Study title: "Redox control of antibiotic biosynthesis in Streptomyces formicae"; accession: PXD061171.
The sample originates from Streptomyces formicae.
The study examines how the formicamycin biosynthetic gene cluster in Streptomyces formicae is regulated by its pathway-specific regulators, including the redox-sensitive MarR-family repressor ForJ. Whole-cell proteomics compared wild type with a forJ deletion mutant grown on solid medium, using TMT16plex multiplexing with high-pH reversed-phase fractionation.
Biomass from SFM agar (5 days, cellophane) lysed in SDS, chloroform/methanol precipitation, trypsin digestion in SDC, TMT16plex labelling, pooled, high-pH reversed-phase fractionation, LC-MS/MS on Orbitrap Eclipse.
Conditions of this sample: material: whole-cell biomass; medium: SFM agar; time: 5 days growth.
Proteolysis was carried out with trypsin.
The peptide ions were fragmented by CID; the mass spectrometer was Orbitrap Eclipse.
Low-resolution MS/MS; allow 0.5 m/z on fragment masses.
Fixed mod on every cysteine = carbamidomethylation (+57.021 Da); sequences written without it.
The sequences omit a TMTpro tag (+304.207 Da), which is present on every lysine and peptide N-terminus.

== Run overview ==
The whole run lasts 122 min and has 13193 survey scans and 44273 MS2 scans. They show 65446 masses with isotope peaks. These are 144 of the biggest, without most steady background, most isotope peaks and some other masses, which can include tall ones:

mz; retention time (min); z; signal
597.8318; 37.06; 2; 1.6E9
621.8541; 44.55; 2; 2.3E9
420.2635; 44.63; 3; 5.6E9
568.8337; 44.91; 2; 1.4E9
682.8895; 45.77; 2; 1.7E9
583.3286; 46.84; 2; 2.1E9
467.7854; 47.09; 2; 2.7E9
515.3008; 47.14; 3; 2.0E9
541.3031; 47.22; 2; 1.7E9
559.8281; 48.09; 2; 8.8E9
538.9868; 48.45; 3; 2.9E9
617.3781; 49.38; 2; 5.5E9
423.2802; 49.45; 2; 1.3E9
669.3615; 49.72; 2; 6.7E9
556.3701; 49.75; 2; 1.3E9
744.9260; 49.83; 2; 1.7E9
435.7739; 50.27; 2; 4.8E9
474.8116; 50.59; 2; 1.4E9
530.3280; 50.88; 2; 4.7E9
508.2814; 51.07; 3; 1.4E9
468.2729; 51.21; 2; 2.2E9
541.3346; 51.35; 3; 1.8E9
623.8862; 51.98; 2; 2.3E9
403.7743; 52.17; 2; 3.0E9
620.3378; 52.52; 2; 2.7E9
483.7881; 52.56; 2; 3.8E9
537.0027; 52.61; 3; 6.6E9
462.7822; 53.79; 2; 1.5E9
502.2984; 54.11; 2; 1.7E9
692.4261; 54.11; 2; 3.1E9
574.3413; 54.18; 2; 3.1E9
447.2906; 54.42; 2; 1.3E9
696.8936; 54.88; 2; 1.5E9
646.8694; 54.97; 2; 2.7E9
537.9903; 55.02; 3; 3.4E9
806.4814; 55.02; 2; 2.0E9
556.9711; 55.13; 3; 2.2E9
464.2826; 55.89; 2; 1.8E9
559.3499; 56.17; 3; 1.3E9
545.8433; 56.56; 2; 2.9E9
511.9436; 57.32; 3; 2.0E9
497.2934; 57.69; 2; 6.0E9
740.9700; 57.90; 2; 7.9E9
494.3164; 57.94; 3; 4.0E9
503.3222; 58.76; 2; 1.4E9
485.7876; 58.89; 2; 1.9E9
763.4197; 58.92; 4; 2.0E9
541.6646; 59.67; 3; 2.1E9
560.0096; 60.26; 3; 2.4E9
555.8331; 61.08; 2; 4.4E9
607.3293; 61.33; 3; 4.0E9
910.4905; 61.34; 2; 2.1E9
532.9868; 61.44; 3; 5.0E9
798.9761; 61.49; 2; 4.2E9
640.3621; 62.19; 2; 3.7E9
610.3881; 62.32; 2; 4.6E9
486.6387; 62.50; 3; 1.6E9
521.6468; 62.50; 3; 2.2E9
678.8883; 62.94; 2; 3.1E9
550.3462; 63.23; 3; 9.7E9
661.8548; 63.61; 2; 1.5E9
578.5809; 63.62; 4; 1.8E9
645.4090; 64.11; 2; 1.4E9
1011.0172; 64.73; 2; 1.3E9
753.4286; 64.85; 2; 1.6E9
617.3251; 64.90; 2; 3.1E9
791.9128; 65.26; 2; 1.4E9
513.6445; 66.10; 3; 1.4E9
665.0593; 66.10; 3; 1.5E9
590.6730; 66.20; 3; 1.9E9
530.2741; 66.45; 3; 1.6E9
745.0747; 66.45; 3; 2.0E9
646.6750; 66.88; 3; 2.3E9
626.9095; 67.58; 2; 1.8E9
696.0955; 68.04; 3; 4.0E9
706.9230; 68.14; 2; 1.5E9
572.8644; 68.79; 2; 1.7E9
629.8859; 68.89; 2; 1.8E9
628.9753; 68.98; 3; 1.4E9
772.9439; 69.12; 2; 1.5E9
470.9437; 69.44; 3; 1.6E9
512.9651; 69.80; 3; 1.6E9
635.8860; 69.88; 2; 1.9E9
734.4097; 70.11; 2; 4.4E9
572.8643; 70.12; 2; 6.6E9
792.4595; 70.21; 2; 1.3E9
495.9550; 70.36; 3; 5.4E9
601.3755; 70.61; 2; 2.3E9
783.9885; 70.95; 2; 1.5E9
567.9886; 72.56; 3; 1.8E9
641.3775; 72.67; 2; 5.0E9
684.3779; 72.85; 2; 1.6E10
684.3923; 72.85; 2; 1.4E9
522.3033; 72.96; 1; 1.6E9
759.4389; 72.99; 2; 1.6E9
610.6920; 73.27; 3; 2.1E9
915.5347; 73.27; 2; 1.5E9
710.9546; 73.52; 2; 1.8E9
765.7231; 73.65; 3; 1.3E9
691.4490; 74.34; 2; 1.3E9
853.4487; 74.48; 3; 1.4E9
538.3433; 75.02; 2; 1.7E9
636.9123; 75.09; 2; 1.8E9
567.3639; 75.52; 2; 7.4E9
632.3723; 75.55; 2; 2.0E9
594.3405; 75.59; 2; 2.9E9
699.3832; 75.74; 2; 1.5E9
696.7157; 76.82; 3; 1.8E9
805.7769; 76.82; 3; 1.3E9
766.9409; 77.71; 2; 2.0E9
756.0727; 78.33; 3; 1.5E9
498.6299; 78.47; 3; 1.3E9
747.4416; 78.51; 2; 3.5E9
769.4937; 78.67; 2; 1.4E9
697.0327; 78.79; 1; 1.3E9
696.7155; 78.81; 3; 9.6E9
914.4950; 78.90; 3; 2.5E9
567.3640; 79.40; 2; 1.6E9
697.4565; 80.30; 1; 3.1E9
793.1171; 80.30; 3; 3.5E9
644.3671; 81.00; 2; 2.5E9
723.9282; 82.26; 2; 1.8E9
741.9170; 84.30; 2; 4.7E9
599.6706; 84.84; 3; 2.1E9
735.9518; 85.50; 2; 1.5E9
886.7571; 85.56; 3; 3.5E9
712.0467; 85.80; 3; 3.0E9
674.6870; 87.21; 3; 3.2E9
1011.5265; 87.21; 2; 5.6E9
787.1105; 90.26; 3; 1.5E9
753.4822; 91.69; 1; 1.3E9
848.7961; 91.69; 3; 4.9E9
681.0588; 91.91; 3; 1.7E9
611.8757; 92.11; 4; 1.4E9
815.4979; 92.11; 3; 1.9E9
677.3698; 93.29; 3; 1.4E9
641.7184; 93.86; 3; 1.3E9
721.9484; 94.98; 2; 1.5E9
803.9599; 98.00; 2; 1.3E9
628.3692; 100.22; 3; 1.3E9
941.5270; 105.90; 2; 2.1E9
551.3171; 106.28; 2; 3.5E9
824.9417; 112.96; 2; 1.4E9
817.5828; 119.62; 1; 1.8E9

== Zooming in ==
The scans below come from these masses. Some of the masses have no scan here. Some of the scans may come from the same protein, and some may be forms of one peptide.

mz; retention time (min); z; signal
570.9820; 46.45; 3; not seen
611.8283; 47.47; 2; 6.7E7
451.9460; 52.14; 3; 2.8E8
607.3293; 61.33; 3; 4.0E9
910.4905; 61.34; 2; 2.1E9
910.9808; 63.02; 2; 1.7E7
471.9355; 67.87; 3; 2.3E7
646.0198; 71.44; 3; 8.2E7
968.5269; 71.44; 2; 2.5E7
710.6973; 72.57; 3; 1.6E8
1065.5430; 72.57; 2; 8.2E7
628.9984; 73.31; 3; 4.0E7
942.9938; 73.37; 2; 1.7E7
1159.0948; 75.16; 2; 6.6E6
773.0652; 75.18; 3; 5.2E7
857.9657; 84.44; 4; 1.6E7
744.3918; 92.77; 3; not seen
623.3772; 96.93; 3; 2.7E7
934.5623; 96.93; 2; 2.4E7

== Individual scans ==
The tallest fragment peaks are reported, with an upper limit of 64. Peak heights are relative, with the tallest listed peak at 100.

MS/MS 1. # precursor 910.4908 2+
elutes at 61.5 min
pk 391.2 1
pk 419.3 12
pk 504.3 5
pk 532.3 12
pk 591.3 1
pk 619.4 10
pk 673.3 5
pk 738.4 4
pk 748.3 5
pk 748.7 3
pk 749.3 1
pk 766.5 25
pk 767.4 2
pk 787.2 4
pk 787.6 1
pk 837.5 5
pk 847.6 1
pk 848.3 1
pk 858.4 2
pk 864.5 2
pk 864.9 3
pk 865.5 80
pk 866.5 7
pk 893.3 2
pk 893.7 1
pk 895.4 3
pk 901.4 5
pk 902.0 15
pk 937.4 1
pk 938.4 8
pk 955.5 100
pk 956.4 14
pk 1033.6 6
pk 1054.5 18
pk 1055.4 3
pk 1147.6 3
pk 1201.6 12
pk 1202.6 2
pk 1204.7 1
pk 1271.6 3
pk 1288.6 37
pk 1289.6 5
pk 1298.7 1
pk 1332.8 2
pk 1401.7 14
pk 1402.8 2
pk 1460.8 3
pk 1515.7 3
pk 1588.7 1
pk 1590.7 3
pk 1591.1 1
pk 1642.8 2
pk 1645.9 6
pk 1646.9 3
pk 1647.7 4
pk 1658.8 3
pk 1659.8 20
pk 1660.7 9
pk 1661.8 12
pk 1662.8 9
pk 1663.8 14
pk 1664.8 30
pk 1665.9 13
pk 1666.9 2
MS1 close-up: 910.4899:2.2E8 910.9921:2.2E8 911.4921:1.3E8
Best match: NISFVPANGQQGQR (0.99)
Ion assignments: [(955.5, "y9+"), (865.5, "b5+"), (1288.6, "y12+"), (766.5, "b4+"), (1054.5, "y10+"), (1401.7, "y13+"), (956.4, "y9+ isotope"), (419.3, "b1+"), (1201.6, "y11+"), (532.3, "b2+"), (619.4, "b3+"), (938.4, "y9-NH3+"), (866.5, "b5+ isotope"), (1033.6, "b7+"), (1645.9, "b13+"), (837.5, "a5+"), (1289.6, "y12+ isotope"), (673.3, "y6+"), (504.3, "a2+"), (748.3, "b4-H2O+"), (738.4, "a4+"), (787.2, "y7+"), (1460.8, "b11+"), (1055.4, "y10+ isotope"), (1271.6, "y12-NH3+"), (1646.9, "b13+ isotope"), (1147.6, "b8+"), (767.4, "b4+ isotope"), (1332.8, "b10+"), (1402.8, "y13+ isotope"), (1202.6, "y11+ isotope"), (1204.7, "b9+"), (391.2, "a1+"), (847.6, "b5-H2O+")]

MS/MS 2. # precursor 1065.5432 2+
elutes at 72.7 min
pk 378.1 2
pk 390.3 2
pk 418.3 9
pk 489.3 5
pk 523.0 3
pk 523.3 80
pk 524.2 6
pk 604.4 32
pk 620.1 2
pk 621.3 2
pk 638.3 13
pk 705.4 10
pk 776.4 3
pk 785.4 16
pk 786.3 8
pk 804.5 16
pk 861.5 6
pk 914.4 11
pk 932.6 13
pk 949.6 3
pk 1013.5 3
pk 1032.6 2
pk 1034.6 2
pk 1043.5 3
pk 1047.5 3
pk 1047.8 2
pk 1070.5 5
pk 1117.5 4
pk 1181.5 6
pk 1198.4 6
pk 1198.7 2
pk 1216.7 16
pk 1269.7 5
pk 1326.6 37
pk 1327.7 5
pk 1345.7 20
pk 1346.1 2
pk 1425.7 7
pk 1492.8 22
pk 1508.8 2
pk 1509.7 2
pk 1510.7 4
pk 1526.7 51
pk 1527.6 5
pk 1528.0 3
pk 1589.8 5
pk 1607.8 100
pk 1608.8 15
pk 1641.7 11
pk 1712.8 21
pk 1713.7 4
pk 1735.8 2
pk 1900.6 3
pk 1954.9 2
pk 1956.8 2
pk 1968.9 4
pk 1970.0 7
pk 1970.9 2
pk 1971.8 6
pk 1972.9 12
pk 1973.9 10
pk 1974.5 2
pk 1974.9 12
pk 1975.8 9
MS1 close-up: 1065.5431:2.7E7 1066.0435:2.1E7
Best match: LADTVGAQGVEFN(deam)GAYGR (0.98)
Ion assignments: [(1607.8, "b13+"), (523.3, "y5+"), (1526.7, "y15+"), (1326.6, "y13+"), (604.4, "b3+"), (1492.8, "b12+"), (1712.8, "y17+"), (1345.7, "b11+"), (785.4, "y7+"), (1216.7, "b10+"), (804.5, "b5+"), (1608.8, "b13+ isotope"), (932.6, "b7+"), (638.3, "y6+"), (914.4, "y8+"), (1641.7, "y16+"), (705.4, "b4+"), (418.3, "b1+"), (786.3, "y7+ isotope"), (1425.7, "y14+"), (861.5, "b6+"), (524.2, "y5+ isotope"), (1181.5, "y11-NH3+"), (1198.4, "y11+"), (1527.6, "y15+ isotope"), (1269.7, "y12+"), (1070.5, "y10+"), (489.3, "b2+"), (1589.8, "b13-H2O+"), (1713.7, "y17+ isotope"), (1117.5, "b9+"), (1043.5, "b8-NH3+"), (776.4, "a5+"), (1013.5, "y9+"), (621.3, "y6-NH3+"), (1735.8, "b15+"), (390.3, "a1+"), (1509.7, "y15-NH3+"), (1198.7, "b10-H2O+"), (1032.6, "a8+"), (1508.8, "y15-H2O+")]

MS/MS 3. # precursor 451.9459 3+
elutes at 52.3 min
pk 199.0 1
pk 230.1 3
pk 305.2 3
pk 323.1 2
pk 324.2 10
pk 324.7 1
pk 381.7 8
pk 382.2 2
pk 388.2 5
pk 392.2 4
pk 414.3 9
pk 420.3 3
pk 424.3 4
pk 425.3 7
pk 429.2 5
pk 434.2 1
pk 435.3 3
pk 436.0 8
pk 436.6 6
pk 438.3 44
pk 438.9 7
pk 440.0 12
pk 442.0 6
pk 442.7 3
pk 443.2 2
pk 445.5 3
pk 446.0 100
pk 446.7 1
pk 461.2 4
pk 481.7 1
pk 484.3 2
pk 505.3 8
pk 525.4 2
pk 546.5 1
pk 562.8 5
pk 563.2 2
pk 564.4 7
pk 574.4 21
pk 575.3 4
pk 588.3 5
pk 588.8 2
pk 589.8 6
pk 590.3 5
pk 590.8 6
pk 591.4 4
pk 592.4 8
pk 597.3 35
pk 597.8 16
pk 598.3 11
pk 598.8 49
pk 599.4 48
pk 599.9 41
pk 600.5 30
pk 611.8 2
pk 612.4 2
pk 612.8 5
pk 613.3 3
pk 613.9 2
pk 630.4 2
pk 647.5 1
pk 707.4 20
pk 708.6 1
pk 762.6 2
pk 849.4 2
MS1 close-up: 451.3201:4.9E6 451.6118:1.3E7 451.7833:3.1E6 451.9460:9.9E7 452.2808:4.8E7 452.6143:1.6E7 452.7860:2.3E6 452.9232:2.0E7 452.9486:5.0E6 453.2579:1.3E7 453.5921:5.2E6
Best match: SATEPLK (0.35)
Ion assignments: [(446.0, "prec-H2O+++"), (392.2, "b1+"), (435.3, "a2+")]

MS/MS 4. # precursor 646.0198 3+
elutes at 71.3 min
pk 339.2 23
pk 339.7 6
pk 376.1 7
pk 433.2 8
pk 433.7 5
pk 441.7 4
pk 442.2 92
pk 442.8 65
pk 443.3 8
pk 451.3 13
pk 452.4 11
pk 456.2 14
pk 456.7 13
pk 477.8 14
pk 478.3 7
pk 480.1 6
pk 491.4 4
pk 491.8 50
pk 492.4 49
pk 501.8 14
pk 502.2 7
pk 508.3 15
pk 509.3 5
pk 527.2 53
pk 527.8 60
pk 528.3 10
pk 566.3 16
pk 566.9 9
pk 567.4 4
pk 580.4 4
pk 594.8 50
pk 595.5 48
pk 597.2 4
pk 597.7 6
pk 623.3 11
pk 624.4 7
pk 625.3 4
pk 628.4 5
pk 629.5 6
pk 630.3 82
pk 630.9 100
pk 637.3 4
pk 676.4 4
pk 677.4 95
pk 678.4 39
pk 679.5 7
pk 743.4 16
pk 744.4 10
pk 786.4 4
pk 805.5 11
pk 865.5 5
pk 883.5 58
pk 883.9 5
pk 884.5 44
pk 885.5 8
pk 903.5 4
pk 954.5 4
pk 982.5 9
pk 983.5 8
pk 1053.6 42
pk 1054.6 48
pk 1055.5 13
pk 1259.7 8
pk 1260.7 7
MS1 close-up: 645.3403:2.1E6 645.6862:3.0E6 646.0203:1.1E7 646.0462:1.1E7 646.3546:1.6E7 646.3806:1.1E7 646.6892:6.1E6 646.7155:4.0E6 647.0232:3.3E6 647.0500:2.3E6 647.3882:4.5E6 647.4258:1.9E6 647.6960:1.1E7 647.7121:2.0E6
Best match: AFGYPAAAPYDGK (0.99)
Ion assignments: [(442.2, "y5++"), (527.8, "b8++"), (883.5, "y5+"), (491.8, "b7++"), (1053.6, "b8+"), (743.4, "b4+ or b12++"), (508.3, "y2+"), (456.2, "b6++"), (477.8, "y6++"), (451.3, "y1+"), (623.3, "y3+"), (982.5, "b7+"), (566.9, "b9-H2O++"), (376.1, "b1+"), (865.5, "y5-H2O+"), (509.3, "y2+ isotope"), (580.4, "b3+"), (597.2, "y9++"), (491.4, "y2-NH3+"), (786.4, "y4+"), (954.5, "y6+")]

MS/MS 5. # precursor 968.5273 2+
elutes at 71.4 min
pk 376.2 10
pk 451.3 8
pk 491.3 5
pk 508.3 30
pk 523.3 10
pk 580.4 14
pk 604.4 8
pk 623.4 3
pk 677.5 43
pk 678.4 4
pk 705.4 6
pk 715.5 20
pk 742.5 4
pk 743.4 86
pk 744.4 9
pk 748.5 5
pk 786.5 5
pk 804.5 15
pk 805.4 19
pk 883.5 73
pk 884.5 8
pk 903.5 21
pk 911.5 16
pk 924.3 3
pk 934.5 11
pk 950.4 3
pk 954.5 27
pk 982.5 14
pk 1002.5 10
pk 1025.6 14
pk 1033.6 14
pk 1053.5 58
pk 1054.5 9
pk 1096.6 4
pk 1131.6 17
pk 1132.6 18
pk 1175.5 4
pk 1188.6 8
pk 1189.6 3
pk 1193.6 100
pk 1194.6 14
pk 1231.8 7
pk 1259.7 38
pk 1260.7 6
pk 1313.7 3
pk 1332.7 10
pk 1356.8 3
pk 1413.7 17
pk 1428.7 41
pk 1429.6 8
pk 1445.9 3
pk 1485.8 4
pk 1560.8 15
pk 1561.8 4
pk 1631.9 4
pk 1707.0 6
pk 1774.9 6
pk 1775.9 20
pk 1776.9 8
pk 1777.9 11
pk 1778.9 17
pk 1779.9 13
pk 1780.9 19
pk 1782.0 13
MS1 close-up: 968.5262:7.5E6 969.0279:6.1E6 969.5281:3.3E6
Same neutral mass as scan 4, in a different charge state and at about the same time. Recurring here: that scan's b7+, b8+, y1+, y2+, y3+, y4+, y5+ and y6+.
Best match: AFGYPAAAPYDGK (0.99)
Ion assignments: [(1193.6, "y9+"), (743.4, "b4+"), (883.5, "y5+"), (1053.5, "b8+"), (1428.7, "b11+"), (508.3, "y2+"), (954.5, "y6+"), (715.5, "a4+"), (1132.6, "b9-H2O+"), (1413.7, "y11+"), (911.5, "b6+"), (1560.8, "y12+"), (982.5, "b7+"), (1025.6, "y7+"), (1194.6, "y9+ isotope"), (580.4, "b3+"), (376.2, "b1+"), (523.3, "b2+"), (744.4, "b4+ isotope"), (1054.5, "b8+ isotope"), (884.5, "y5+ isotope"), (451.3, "y1+"), (1429.6, "b11+ isotope"), (491.3, "y2-NH3+"), (786.5, "y4+"), (1561.8, "y12+ isotope"), (1175.5, "y9-H2O+"), (1096.6, "y8+"), (1485.8, "b12+"), (1356.8, "y10+"), (1313.7, "b10+"), (623.4, "y3+")]

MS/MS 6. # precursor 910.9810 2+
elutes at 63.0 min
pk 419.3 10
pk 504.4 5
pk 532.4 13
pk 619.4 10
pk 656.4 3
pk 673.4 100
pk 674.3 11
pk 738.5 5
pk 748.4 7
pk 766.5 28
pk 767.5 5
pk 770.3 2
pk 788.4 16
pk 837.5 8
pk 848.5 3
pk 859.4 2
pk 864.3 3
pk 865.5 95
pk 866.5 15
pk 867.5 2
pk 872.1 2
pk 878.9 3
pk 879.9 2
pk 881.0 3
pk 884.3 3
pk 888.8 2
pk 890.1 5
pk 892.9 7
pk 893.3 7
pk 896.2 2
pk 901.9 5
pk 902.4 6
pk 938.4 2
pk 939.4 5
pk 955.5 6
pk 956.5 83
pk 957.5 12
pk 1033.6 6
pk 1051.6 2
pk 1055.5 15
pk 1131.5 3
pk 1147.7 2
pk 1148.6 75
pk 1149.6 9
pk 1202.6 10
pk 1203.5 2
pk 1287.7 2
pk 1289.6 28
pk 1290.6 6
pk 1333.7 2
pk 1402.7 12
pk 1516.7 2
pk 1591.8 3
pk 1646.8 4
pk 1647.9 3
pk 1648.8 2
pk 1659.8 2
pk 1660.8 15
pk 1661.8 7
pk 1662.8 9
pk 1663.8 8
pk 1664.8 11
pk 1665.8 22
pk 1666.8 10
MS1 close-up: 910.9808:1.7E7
Relative to scan 1, this peptide measures about 0.98 Da heavier. The peaks in common include that scan's b1+, b2+, b3+, b4+, b5+, b7+ and y6+.
Best match: NISFVPAN(deam)GQQGQR (0.99)
Ion assignments: [(673.4, "y6+"), (865.5, "b5+"), (956.5, "y9+"), (1148.6, "b8+"), (766.5, "b4+"), (1289.6, "y12+"), (788.4, "y7+"), (1055.5, "y10+"), (866.5, "b5+ isotope"), (532.4, "b2+"), (957.5, "y9+ isotope"), (1402.7, "y13+"), (674.3, "y6+ isotope"), (419.3, "b1+"), (619.4, "b3+"), (1202.6, "y11+"), (1149.6, "b8+ isotope"), (837.5, "a5+"), (748.4, "b4-H2O+"), (1033.6, "b7+"), (1290.6, "y12+ isotope"), (939.4, "y9-NH3+"), (767.5, "b4+ isotope"), (504.4, "a2+"), (901.9, "prec-H2O++"), (738.5, "a4+"), (1646.8, "b13+"), (656.4, "y6-NH3+"), (848.5, "b5-NH3+"), (1647.9, "b13+ isotope"), (938.4, "y9-H2O+"), (1333.7, "b10+"), (859.4, "y8+"), (770.3, "y7-H2O+"), (1203.5, "y11+ isotope")]

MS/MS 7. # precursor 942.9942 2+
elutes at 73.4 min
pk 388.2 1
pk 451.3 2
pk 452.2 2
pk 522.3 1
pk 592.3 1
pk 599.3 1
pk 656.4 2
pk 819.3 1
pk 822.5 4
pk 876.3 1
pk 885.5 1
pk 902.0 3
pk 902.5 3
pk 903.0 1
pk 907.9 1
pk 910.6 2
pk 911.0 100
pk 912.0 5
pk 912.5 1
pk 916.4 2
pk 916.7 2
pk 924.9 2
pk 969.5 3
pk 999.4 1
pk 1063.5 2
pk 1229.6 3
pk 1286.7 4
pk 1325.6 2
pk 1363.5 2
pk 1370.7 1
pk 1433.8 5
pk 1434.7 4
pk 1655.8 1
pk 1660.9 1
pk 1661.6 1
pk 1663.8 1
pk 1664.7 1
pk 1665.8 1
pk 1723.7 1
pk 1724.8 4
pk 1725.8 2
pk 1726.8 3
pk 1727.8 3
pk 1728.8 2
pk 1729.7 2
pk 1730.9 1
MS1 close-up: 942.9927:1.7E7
Best match: M(ox)FGPYFGNEAK (0.99)
Ion assignments: [(1433.8, "y10+"), (822.5, "y5+"), (1286.7, "y9+"), (1229.6, "y8+"), (969.5, "y6+"), (451.3, "y1+"), (916.4, "b5+"), (1063.5, "b6+"), (522.3, "y2+")]

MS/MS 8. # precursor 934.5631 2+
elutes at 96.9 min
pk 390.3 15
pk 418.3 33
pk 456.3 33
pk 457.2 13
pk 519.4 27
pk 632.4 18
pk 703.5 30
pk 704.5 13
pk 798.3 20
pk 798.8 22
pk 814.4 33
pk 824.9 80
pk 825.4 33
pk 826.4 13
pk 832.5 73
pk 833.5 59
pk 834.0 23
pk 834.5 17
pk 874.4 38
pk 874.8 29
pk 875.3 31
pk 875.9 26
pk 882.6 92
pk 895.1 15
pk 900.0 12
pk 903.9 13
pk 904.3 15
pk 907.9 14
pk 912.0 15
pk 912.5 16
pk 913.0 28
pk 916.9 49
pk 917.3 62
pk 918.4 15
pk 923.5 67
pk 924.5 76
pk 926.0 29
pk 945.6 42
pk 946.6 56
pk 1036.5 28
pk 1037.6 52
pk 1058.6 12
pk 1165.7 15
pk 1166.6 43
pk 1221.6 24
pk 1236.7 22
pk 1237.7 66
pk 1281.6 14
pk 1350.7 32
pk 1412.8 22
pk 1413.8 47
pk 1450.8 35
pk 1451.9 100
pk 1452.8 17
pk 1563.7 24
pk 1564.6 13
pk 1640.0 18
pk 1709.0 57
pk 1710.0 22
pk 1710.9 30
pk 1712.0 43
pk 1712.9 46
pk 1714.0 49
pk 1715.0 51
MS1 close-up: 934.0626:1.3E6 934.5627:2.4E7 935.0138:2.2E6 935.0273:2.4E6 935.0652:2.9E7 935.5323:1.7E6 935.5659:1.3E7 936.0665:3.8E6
Best match: LTLAELPQLEPLAR (0.99)
Ion assignments: [(832.5, "b5+"), (923.5, "y8+"), (945.6, "b6+"), (1450.8, "y13+"), (814.4, "b5-H2O+"), (418.3, "b1+"), (456.3, "y4+"), (703.5, "b4+"), (1036.5, "y9+"), (519.4, "b2+"), (1412.8, "b10+"), (1236.7, "y11+"), (632.4, "b3+"), (390.3, "a1+"), (1165.7, "y10+"), (457.2, "y4+ isotope"), (704.5, "b4+ isotope")]

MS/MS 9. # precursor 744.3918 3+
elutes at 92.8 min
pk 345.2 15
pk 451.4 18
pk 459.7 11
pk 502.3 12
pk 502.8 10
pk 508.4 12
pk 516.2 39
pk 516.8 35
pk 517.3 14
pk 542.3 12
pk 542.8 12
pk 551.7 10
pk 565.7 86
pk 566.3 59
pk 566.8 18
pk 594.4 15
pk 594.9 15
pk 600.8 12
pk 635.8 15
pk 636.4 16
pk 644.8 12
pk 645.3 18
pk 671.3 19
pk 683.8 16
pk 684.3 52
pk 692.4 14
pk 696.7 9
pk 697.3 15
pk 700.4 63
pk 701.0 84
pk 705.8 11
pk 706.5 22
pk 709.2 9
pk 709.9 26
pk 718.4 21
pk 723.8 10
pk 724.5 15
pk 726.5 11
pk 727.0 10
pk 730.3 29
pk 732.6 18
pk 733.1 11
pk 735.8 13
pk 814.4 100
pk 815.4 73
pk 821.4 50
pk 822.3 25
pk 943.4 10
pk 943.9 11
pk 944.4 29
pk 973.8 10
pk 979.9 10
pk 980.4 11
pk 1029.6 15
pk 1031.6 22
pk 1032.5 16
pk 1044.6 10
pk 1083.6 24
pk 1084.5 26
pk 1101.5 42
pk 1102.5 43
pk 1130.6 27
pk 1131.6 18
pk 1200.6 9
Best match: WIGCPLVGTEPEGWAVR (0.90)
Ion assignments: [(814.4, "y7+"), (700.4, "b10-H2O++ or y6-NH3+"), (821.4, "b4+"), (1101.5, "y10+"), (516.2, "b6++"), (944.4, "b14++"), (1130.6, "b7+"), (1084.5, "y10-NH3+"), (709.9, "b10++"), (822.3, "b4+ isotope"), (1031.6, "b6+"), (1131.6, "b7+ isotope"), (1032.5, "b6+ isotope"), (345.2, "y3+"), (635.8, "b9-H2O++"), (594.4, "b8++"), (600.8, "y11++"), (644.8, "b9++"), (705.8, "y13++"), (943.4, "y8+"), (551.7, "y10++"), (979.9, "b15++"), (1044.6, "y9+"), (1200.6, "y11+")]

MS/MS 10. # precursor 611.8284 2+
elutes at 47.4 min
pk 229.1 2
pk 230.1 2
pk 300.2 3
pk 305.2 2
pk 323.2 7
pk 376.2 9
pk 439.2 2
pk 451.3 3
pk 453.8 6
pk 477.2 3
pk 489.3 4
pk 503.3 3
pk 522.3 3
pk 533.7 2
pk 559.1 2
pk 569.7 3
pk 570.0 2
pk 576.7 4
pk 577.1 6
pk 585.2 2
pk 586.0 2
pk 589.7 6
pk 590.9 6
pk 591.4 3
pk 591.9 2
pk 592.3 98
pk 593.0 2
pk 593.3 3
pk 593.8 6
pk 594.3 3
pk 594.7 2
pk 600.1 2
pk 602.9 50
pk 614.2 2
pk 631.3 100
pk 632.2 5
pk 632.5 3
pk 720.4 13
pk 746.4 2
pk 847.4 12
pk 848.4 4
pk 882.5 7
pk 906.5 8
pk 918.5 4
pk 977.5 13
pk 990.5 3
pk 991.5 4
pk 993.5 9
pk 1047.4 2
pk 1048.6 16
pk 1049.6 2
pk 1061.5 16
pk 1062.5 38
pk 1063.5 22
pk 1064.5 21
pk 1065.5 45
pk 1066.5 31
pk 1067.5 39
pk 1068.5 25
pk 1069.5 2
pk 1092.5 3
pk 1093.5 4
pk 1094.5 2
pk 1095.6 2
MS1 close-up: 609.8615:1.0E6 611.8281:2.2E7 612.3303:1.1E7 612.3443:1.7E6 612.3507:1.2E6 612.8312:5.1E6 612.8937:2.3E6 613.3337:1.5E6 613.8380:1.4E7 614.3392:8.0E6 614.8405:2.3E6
Best match: ATDQWAAR (0.99)
Ion assignments: [(631.3, "y5+"), (592.3, "b3+"), (602.9, "prec-H2O++"), (1048.6, "b7+"), (977.5, "b6+"), (720.4, "b4+"), (847.4, "y7+"), (376.2, "b1+"), (906.5, "b5+"), (632.2, "y5+ isotope"), (848.4, "y7+ isotope"), (300.2, "y3-NH3+"), (503.3, "y4+"), (477.2, "b2+"), (1049.6, "b7+ isotope"), (229.1, "y2-NH3+"), (614.2, "y5-NH3+"), (746.4, "y6+")]

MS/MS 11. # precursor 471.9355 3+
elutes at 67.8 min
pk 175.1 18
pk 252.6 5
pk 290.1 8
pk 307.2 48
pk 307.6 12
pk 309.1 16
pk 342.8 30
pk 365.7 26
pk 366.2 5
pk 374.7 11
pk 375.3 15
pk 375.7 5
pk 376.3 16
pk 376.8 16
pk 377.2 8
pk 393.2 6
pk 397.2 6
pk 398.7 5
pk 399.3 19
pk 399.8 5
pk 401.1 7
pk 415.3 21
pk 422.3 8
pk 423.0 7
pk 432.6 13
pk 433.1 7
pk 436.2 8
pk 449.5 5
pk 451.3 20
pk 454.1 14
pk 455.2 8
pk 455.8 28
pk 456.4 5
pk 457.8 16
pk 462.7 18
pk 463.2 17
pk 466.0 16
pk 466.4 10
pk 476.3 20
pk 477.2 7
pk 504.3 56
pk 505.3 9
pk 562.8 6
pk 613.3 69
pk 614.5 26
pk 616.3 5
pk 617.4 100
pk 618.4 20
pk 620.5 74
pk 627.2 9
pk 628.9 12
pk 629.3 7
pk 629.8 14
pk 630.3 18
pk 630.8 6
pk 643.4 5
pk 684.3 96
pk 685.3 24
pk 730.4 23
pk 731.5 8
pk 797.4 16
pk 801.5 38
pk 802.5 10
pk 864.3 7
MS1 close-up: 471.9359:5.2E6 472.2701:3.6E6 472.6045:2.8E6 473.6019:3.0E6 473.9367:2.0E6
Best match: AQLLAHWDR (0.99)
Ion assignments: [(617.4, "b3+"), (684.3, "y5+"), (620.5, "b8++"), (613.3, "y4+"), (504.3, "b2+"), (307.2, "y4++"), (801.5, "b5+"), (342.8, "y5++"), (455.8, "y7++"), (365.7, "b4++"), (614.5, "y4+ isotope"), (685.3, "y5+ isotope"), (730.4, "b4+"), (476.3, "y3+"), (618.4, "b3+ isotope"), (399.3, "y6++"), (175.1, "y1+"), (376.3, "b1+"), (797.4, "y6+"), (466.0, "prec-H2O+++"), (802.5, "b5+ isotope"), (505.3, "b2+ isotope"), (290.1, "y2+"), (731.5, "b4+ isotope"), (477.2, "y3+ isotope"), (562.8, "b7++")]

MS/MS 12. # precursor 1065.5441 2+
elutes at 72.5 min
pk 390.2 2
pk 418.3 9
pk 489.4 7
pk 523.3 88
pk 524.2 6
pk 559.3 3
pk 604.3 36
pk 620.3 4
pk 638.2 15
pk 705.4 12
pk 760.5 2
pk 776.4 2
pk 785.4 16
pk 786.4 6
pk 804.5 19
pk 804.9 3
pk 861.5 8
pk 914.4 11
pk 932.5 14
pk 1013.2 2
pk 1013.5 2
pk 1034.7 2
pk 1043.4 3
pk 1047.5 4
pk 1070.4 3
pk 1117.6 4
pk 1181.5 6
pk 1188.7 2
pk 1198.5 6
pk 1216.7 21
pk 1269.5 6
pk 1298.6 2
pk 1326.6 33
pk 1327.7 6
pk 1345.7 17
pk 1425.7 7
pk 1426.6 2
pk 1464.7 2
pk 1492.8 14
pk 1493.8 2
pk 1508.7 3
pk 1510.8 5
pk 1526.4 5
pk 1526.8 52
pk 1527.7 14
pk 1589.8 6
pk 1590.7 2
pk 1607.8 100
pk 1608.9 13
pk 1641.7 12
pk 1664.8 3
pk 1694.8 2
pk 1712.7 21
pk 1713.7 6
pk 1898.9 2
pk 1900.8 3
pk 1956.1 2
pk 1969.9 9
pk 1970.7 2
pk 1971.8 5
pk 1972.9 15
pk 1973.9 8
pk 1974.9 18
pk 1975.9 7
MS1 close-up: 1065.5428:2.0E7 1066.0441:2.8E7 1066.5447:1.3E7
The same precursor as scan 2 and at about the same time. The peaks in common include scan 2's y10+, y11+, y12+, y13+, y14+, y15+, y16+ and y17+.
Best match: LADTVGAQGVEFN(deam)GAYGR (0.99)
Ion assignments: [(1607.8, "b13+"), (523.3, "y5+"), (1526.8, "y15+"), (604.3, "b3+"), (1326.6, "y13+"), (1712.7, "y17+"), (1216.7, "b10+"), (804.5, "b5+"), (1345.7, "b11+"), (785.4, "y7+"), (638.2, "y6+"), (1527.7, "y15+ isotope"), (932.5, "b7+"), (1492.8, "b12+"), (1608.9, "b13+ isotope"), (705.4, "b4+"), (1641.7, "y16+"), (914.4, "y8+"), (418.3, "b1+"), (861.5, "b6+"), (1425.7, "y14+"), (489.4, "b2+"), (1198.5, "y11+"), (1589.8, "b13-H2O+"), (1181.5, "y11-NH3+"), (1713.7, "y17+ isotope"), (1269.5, "y12+"), (524.2, "y5+ isotope"), (1117.6, "b9+"), (620.3, "y6-H2O+"), (1508.7, "y15-H2O+"), (1664.8, "b14+"), (1070.4, "y10+"), (776.4, "a5+"), (1493.8, "b12+ isotope"), (390.2, "a1+"), (1464.7, "a12+"), (1898.9, "b16+"), (1426.6, "y14+ isotope"), (1956.1, "b17+"), (1694.8, "y17-H2O+"), (1013.5, "y9+"), (1188.7, "a10+")]

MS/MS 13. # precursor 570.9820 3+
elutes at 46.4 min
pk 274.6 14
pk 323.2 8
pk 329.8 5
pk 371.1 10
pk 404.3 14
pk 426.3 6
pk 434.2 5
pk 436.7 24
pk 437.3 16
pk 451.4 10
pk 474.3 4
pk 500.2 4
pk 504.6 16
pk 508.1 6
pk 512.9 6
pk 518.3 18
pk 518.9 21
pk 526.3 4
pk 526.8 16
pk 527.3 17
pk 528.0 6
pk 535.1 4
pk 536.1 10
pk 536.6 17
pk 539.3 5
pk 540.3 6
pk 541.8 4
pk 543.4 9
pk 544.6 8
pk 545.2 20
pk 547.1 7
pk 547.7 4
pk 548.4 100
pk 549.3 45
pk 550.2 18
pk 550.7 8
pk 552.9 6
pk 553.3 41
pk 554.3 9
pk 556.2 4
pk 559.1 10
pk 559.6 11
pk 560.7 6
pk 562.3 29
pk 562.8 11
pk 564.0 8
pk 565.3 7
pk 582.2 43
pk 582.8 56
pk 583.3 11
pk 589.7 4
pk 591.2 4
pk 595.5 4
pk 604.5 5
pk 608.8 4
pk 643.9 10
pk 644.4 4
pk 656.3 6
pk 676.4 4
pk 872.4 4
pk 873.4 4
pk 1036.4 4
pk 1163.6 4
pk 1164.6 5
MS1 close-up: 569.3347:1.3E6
Best match: HDVTDYQPK (0.98)
Ion assignments: [(548.4, "y2+"), (582.8, "b7++"), (549.3, "y2+ isotope"), (436.7, "b5++"), (518.3, "b6++"), (274.6, "y2++"), (451.4, "y1+"), (656.3, "b3+"), (539.3, "b2-H2O+"), (872.4, "b5+"), (676.4, "y3+"), (1163.6, "b7+")]

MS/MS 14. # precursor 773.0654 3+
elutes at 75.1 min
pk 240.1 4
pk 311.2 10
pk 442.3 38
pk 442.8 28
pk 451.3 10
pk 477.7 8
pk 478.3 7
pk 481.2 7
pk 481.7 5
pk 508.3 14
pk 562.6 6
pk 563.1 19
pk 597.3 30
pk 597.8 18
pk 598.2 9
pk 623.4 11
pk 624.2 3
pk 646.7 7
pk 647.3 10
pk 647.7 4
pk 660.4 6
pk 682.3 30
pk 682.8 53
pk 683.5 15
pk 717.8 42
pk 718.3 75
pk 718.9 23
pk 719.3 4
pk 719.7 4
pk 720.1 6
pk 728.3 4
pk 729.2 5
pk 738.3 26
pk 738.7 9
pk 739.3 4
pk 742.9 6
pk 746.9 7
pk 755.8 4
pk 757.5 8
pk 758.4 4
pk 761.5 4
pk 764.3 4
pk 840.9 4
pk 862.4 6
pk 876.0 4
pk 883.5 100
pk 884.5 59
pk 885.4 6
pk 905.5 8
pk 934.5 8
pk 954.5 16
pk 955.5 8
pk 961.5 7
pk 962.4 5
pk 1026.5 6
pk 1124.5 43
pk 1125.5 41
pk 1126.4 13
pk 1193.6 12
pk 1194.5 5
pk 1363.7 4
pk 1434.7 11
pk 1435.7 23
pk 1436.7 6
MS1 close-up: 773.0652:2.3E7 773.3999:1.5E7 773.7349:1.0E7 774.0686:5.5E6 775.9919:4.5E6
Against scan 5, the neutral mass is about 381.13 Da heavier. Shared peaks include that scan's y1+, y2+, y3+, y5+, y6+ and y9+. Moved by the same mass: scan 5's b3+ to 961.5 (b6+ here), b4+ to 1124.5 (b7+ here), b7+ to 1363.7 (b10+ here), b8+ to 1434.7 (b11+ here).
Best match: AM(ox)YAFGYPAAAPYDGK (0.99)
Ion assignments: [(883.5, "y5+"), (718.3, "b11++"), (884.5, "y5+ isotope"), (1124.5, "b7+"), (442.3, "y5++"), (682.3, "b10++"), (597.3, "y9++"), (954.5, "y6+"), (508.3, "y2+"), (1193.6, "y9+"), (623.4, "y3+"), (1434.7, "b11+"), (647.3, "b9++"), (451.3, "y1+"), (757.5, "b12-H2O++ or b4+"), (955.5, "y6+ isotope"), (477.7, "y6++"), (905.5, "b14++"), (961.5, "b6+"), (1194.5, "y9+ isotope"), (1363.7, "b10+"), (624.2, "y3+ isotope")]

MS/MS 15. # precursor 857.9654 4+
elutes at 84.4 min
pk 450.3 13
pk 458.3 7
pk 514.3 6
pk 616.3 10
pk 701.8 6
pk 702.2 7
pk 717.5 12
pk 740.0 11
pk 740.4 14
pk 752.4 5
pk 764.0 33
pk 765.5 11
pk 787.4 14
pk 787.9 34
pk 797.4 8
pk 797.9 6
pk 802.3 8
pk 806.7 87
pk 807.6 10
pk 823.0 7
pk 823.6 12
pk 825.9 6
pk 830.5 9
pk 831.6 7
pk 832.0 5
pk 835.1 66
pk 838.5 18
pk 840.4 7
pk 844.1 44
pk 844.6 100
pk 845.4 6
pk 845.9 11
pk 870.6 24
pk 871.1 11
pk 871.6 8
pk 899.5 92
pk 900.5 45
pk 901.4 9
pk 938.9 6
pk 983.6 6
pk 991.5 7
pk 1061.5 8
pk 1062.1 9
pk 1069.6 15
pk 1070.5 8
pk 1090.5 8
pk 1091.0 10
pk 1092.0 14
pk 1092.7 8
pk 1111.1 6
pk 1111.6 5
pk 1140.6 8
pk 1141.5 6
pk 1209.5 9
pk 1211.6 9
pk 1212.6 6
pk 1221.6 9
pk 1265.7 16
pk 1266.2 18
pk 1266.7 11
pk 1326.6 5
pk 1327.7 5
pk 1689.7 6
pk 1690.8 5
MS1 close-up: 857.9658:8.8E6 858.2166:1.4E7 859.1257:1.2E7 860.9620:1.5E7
Best match: LELGLGTGYVKPEHDAAGLPWGTPGER (0.99)
Ion assignments: [(844.6, "b19+++"), (899.5, "y8+"), (806.7, "b18+++"), (900.5, "y8+ isotope"), (787.9, "b17+++ or y15-H2O++"), (764.0, "b16+++"), (1265.7, "b19++"), (1069.6, "y10+"), (740.4, "b15+++"), (450.3, "y8++"), (717.5, "b4+"), (845.9, "y16++"), (616.3, "y6+"), (830.5, "b5+"), (1209.5, "b18++"), (1211.6, "y12+"), (1061.5, "y17++"), (802.3, "y7+"), (1070.5, "y10+ isotope"), (797.4, "y15++"), (1140.6, "y11+"), (991.5, "b23+++"), (458.3, "y4+"), (983.6, "b13++"), (1689.7, "y16+"), (1212.6, "y12+ isotope"), (1111.1, "y18++"), (1141.5, "y11+ isotope"), (1690.8, "y16+ isotope"), (1327.7, "y13+ isotope"), (1326.6, "y13+")]

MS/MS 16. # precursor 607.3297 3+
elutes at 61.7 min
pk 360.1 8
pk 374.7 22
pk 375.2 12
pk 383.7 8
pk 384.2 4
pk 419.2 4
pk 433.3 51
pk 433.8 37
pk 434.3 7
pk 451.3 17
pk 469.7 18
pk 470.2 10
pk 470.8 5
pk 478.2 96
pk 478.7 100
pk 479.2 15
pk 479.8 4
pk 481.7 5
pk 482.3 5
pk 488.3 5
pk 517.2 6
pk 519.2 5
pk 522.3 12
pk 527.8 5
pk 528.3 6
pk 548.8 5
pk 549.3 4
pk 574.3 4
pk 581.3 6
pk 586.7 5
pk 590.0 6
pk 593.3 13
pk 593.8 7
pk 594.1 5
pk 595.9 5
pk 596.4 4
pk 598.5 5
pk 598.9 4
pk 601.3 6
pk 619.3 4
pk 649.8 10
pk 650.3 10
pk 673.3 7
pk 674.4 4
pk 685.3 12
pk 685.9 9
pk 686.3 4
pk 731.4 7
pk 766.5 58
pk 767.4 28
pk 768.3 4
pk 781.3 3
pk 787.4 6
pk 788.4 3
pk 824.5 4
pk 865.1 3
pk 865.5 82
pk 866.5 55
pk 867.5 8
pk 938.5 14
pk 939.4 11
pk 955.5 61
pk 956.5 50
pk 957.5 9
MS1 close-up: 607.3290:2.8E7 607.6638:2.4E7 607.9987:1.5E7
The same neutral mass as scan 1, in a different charge state and at about the same time. Recurring here: that scan's b1+, b3+, b4+, b5+, y6+, y7+ and y9+.
Best match: NISFVPANGQQGQR (0.99)
Ion assignments: [(478.7, "y9++"), (865.5, "b5+"), (955.5, "y9+"), (766.5, "b4+"), (866.5, "b5+ isotope"), (767.4, "b4+ isotope"), (938.5, "y9-NH3+"), (939.4, "y9-NH3+ isotope"), (470.2, "y4-H2O+"), (360.1, "y3+"), (673.3, "y6+"), (787.4, "y7+"), (488.3, "y4+"), (527.8, "y10++"), (419.2, "b1+"), (619.3, "b3+"), (674.4, "y6+ isotope"), (788.4, "y7+ isotope")]

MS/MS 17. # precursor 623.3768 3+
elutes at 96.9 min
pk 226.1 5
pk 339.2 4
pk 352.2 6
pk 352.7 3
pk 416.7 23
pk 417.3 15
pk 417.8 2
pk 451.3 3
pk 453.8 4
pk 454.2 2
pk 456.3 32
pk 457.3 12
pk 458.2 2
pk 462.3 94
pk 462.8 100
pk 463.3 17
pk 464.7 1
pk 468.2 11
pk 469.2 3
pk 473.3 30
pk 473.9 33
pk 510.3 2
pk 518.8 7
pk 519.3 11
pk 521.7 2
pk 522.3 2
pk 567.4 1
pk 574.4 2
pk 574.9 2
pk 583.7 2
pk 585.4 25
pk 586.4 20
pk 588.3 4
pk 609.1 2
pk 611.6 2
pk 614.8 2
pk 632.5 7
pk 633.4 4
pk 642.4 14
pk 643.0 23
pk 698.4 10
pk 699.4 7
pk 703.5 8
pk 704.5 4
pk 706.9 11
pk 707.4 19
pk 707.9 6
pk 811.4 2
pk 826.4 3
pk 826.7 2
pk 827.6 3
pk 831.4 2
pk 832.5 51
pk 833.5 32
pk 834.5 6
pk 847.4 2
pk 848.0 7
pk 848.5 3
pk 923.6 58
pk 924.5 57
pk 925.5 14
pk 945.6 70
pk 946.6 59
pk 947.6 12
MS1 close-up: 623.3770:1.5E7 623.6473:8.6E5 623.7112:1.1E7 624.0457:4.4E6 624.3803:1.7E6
The same neutral mass as scan 8, in a different charge state and at about the same time. The peaks in common include scan 8's b3+, b4+, b5+, b6+, y4+ and y8+.
Best match: LTLAELPQLEPLAR (0.99)
Ion assignments: [(462.3, "y8++"), (945.6, "b6+"), (923.6, "y8+"), (832.5, "b5+"), (456.3, "y4+"), (833.5, "b5+ isotope"), (473.3, "b6++"), (585.4, "y5+"), (642.4, "b9++"), (457.3, "y4+ isotope"), (706.9, "b10++"), (698.4, "y6+"), (703.5, "b4+"), (518.8, "y9++"), (632.5, "b3+"), (704.5, "b4+ isotope"), (826.4, "y7+")]

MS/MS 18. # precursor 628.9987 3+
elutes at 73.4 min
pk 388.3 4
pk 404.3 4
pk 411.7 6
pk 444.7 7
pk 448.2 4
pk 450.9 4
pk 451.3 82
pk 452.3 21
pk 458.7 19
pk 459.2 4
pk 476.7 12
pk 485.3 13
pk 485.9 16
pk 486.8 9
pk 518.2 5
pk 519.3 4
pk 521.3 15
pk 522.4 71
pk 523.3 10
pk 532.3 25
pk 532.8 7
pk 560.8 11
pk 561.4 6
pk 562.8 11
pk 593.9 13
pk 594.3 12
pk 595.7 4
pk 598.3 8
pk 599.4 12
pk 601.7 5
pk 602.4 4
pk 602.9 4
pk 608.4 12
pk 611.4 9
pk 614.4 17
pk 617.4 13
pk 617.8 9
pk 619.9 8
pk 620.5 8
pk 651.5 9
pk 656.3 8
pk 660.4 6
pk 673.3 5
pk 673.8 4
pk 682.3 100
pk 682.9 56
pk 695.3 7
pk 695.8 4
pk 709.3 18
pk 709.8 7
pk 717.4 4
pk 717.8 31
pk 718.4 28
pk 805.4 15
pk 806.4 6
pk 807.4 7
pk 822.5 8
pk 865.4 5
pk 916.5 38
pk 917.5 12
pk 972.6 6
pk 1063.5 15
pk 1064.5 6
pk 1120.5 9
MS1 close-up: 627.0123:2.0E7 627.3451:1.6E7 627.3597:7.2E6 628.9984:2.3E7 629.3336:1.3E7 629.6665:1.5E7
The same neutral mass as scan 7, at another charge and at about the same time. Recurring here: that scan's b5+, b6+, y1+, y2+ and y5+.
Best match: M(ox)FGPYFGNEAK (0.99)
Ion assignments: [(682.3, "b9++"), (451.3, "y1+"), (522.4, "y2+"), (916.5, "b5+"), (532.3, "b6++"), (458.7, "b5++"), (805.4, "y5-NH3+"), (1063.5, "b6+"), (485.3, "y6++"), (917.5, "b5+ isotope"), (599.4, "b2+"), (560.8, "b7++"), (523.3, "y2+ isotope"), (617.8, "b8++"), (651.5, "y3+"), (1120.5, "b7+"), (656.3, "b3+"), (822.5, "y5+"), (1064.5, "b6+ isotope"), (411.7, "y5++"), (806.4, "y5-NH3+ isotope"), (673.3, "b9-H2O++"), (717.4, "y10++")]

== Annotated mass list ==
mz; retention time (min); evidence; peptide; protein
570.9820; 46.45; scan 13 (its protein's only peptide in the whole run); HDVTDYQPK; Membrane protein (A0A291QKT8) (rests on one peptide)
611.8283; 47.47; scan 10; ATDQWAAR; Peptidase (A0A291QM55)
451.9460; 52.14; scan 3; SATEPLK (only a guess); NACHT domain-containing protein (A0A291QI41), if the peptide is right
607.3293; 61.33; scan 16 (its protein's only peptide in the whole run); NISFVPANGQQGQR; Uncharacterized protein (A0A291QIV9) (rests on one peptide)
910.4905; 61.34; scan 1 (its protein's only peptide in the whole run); NISFVPANGQQGQR; Uncharacterized protein (A0A291QIV9) (rests on one peptide)
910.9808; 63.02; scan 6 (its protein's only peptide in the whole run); NISFVPAN(deam)GQQGQR; Uncharacterized protein (A0A291QIV9) (rests on one peptide)
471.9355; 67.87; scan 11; AQLLAHWDR; NACHT domain-containing protein (A0A291QI41)
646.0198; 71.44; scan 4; AFGYPAAAPYDGK; Peptidase (A0A291QM55)
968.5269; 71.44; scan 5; AFGYPAAAPYDGK; Peptidase (A0A291QM55)
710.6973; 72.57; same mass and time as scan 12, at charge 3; LADTVGAQGVEFN(deam)GAYGR; Peptidase (A0A291QM55)
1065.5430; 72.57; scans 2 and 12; LADTVGAQGVEFN(deam)GAYGR; Peptidase (A0A291QM55)
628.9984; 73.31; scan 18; M(ox)FGPYFGNEAK; Peptidase (A0A291QM55)
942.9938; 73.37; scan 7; M(ox)FGPYFGNEAK; Peptidase (A0A291QM55)
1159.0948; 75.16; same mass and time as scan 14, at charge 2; AM(ox)YAFGYPAAAPYDGK; Peptidase (A0A291QM55)
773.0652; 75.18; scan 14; AM(ox)YAFGYPAAAPYDGK; Peptidase (A0A291QM55)
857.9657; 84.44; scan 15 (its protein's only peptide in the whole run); LELGLGTGYVKPEHDAAGLPWGTPGER; Putative Rif11-like protein (A0A291Q103) (rests on one peptide)
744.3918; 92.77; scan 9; WIGCPLVGTEPEGWAVR; NACHT domain-containing protein (A0A291QI41)
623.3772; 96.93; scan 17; LTLAELPQLEPLAR; NACHT domain-containing protein (A0A291QI41)
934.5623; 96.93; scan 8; LTLAELPQLEPLAR; NACHT domain-containing protein (A0A291QI41)

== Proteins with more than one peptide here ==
- Scans 2, 4, 5, 7, 10, 12, 14 and 18: 5 peptides of Peptidase (KY5_7578c, A0A291QM55). These scans cover residues 180-187, 207-240 and 303-313 of its 322 residues.
- Scans 8, 9, 11 and 17: 3 peptides of NACHT domain-containing protein (KY5_6371, A0A291QI41). These scans cover residues 352-368, 768-776 and 888-901 of its 1079 residues. Scan 3 may belong here too.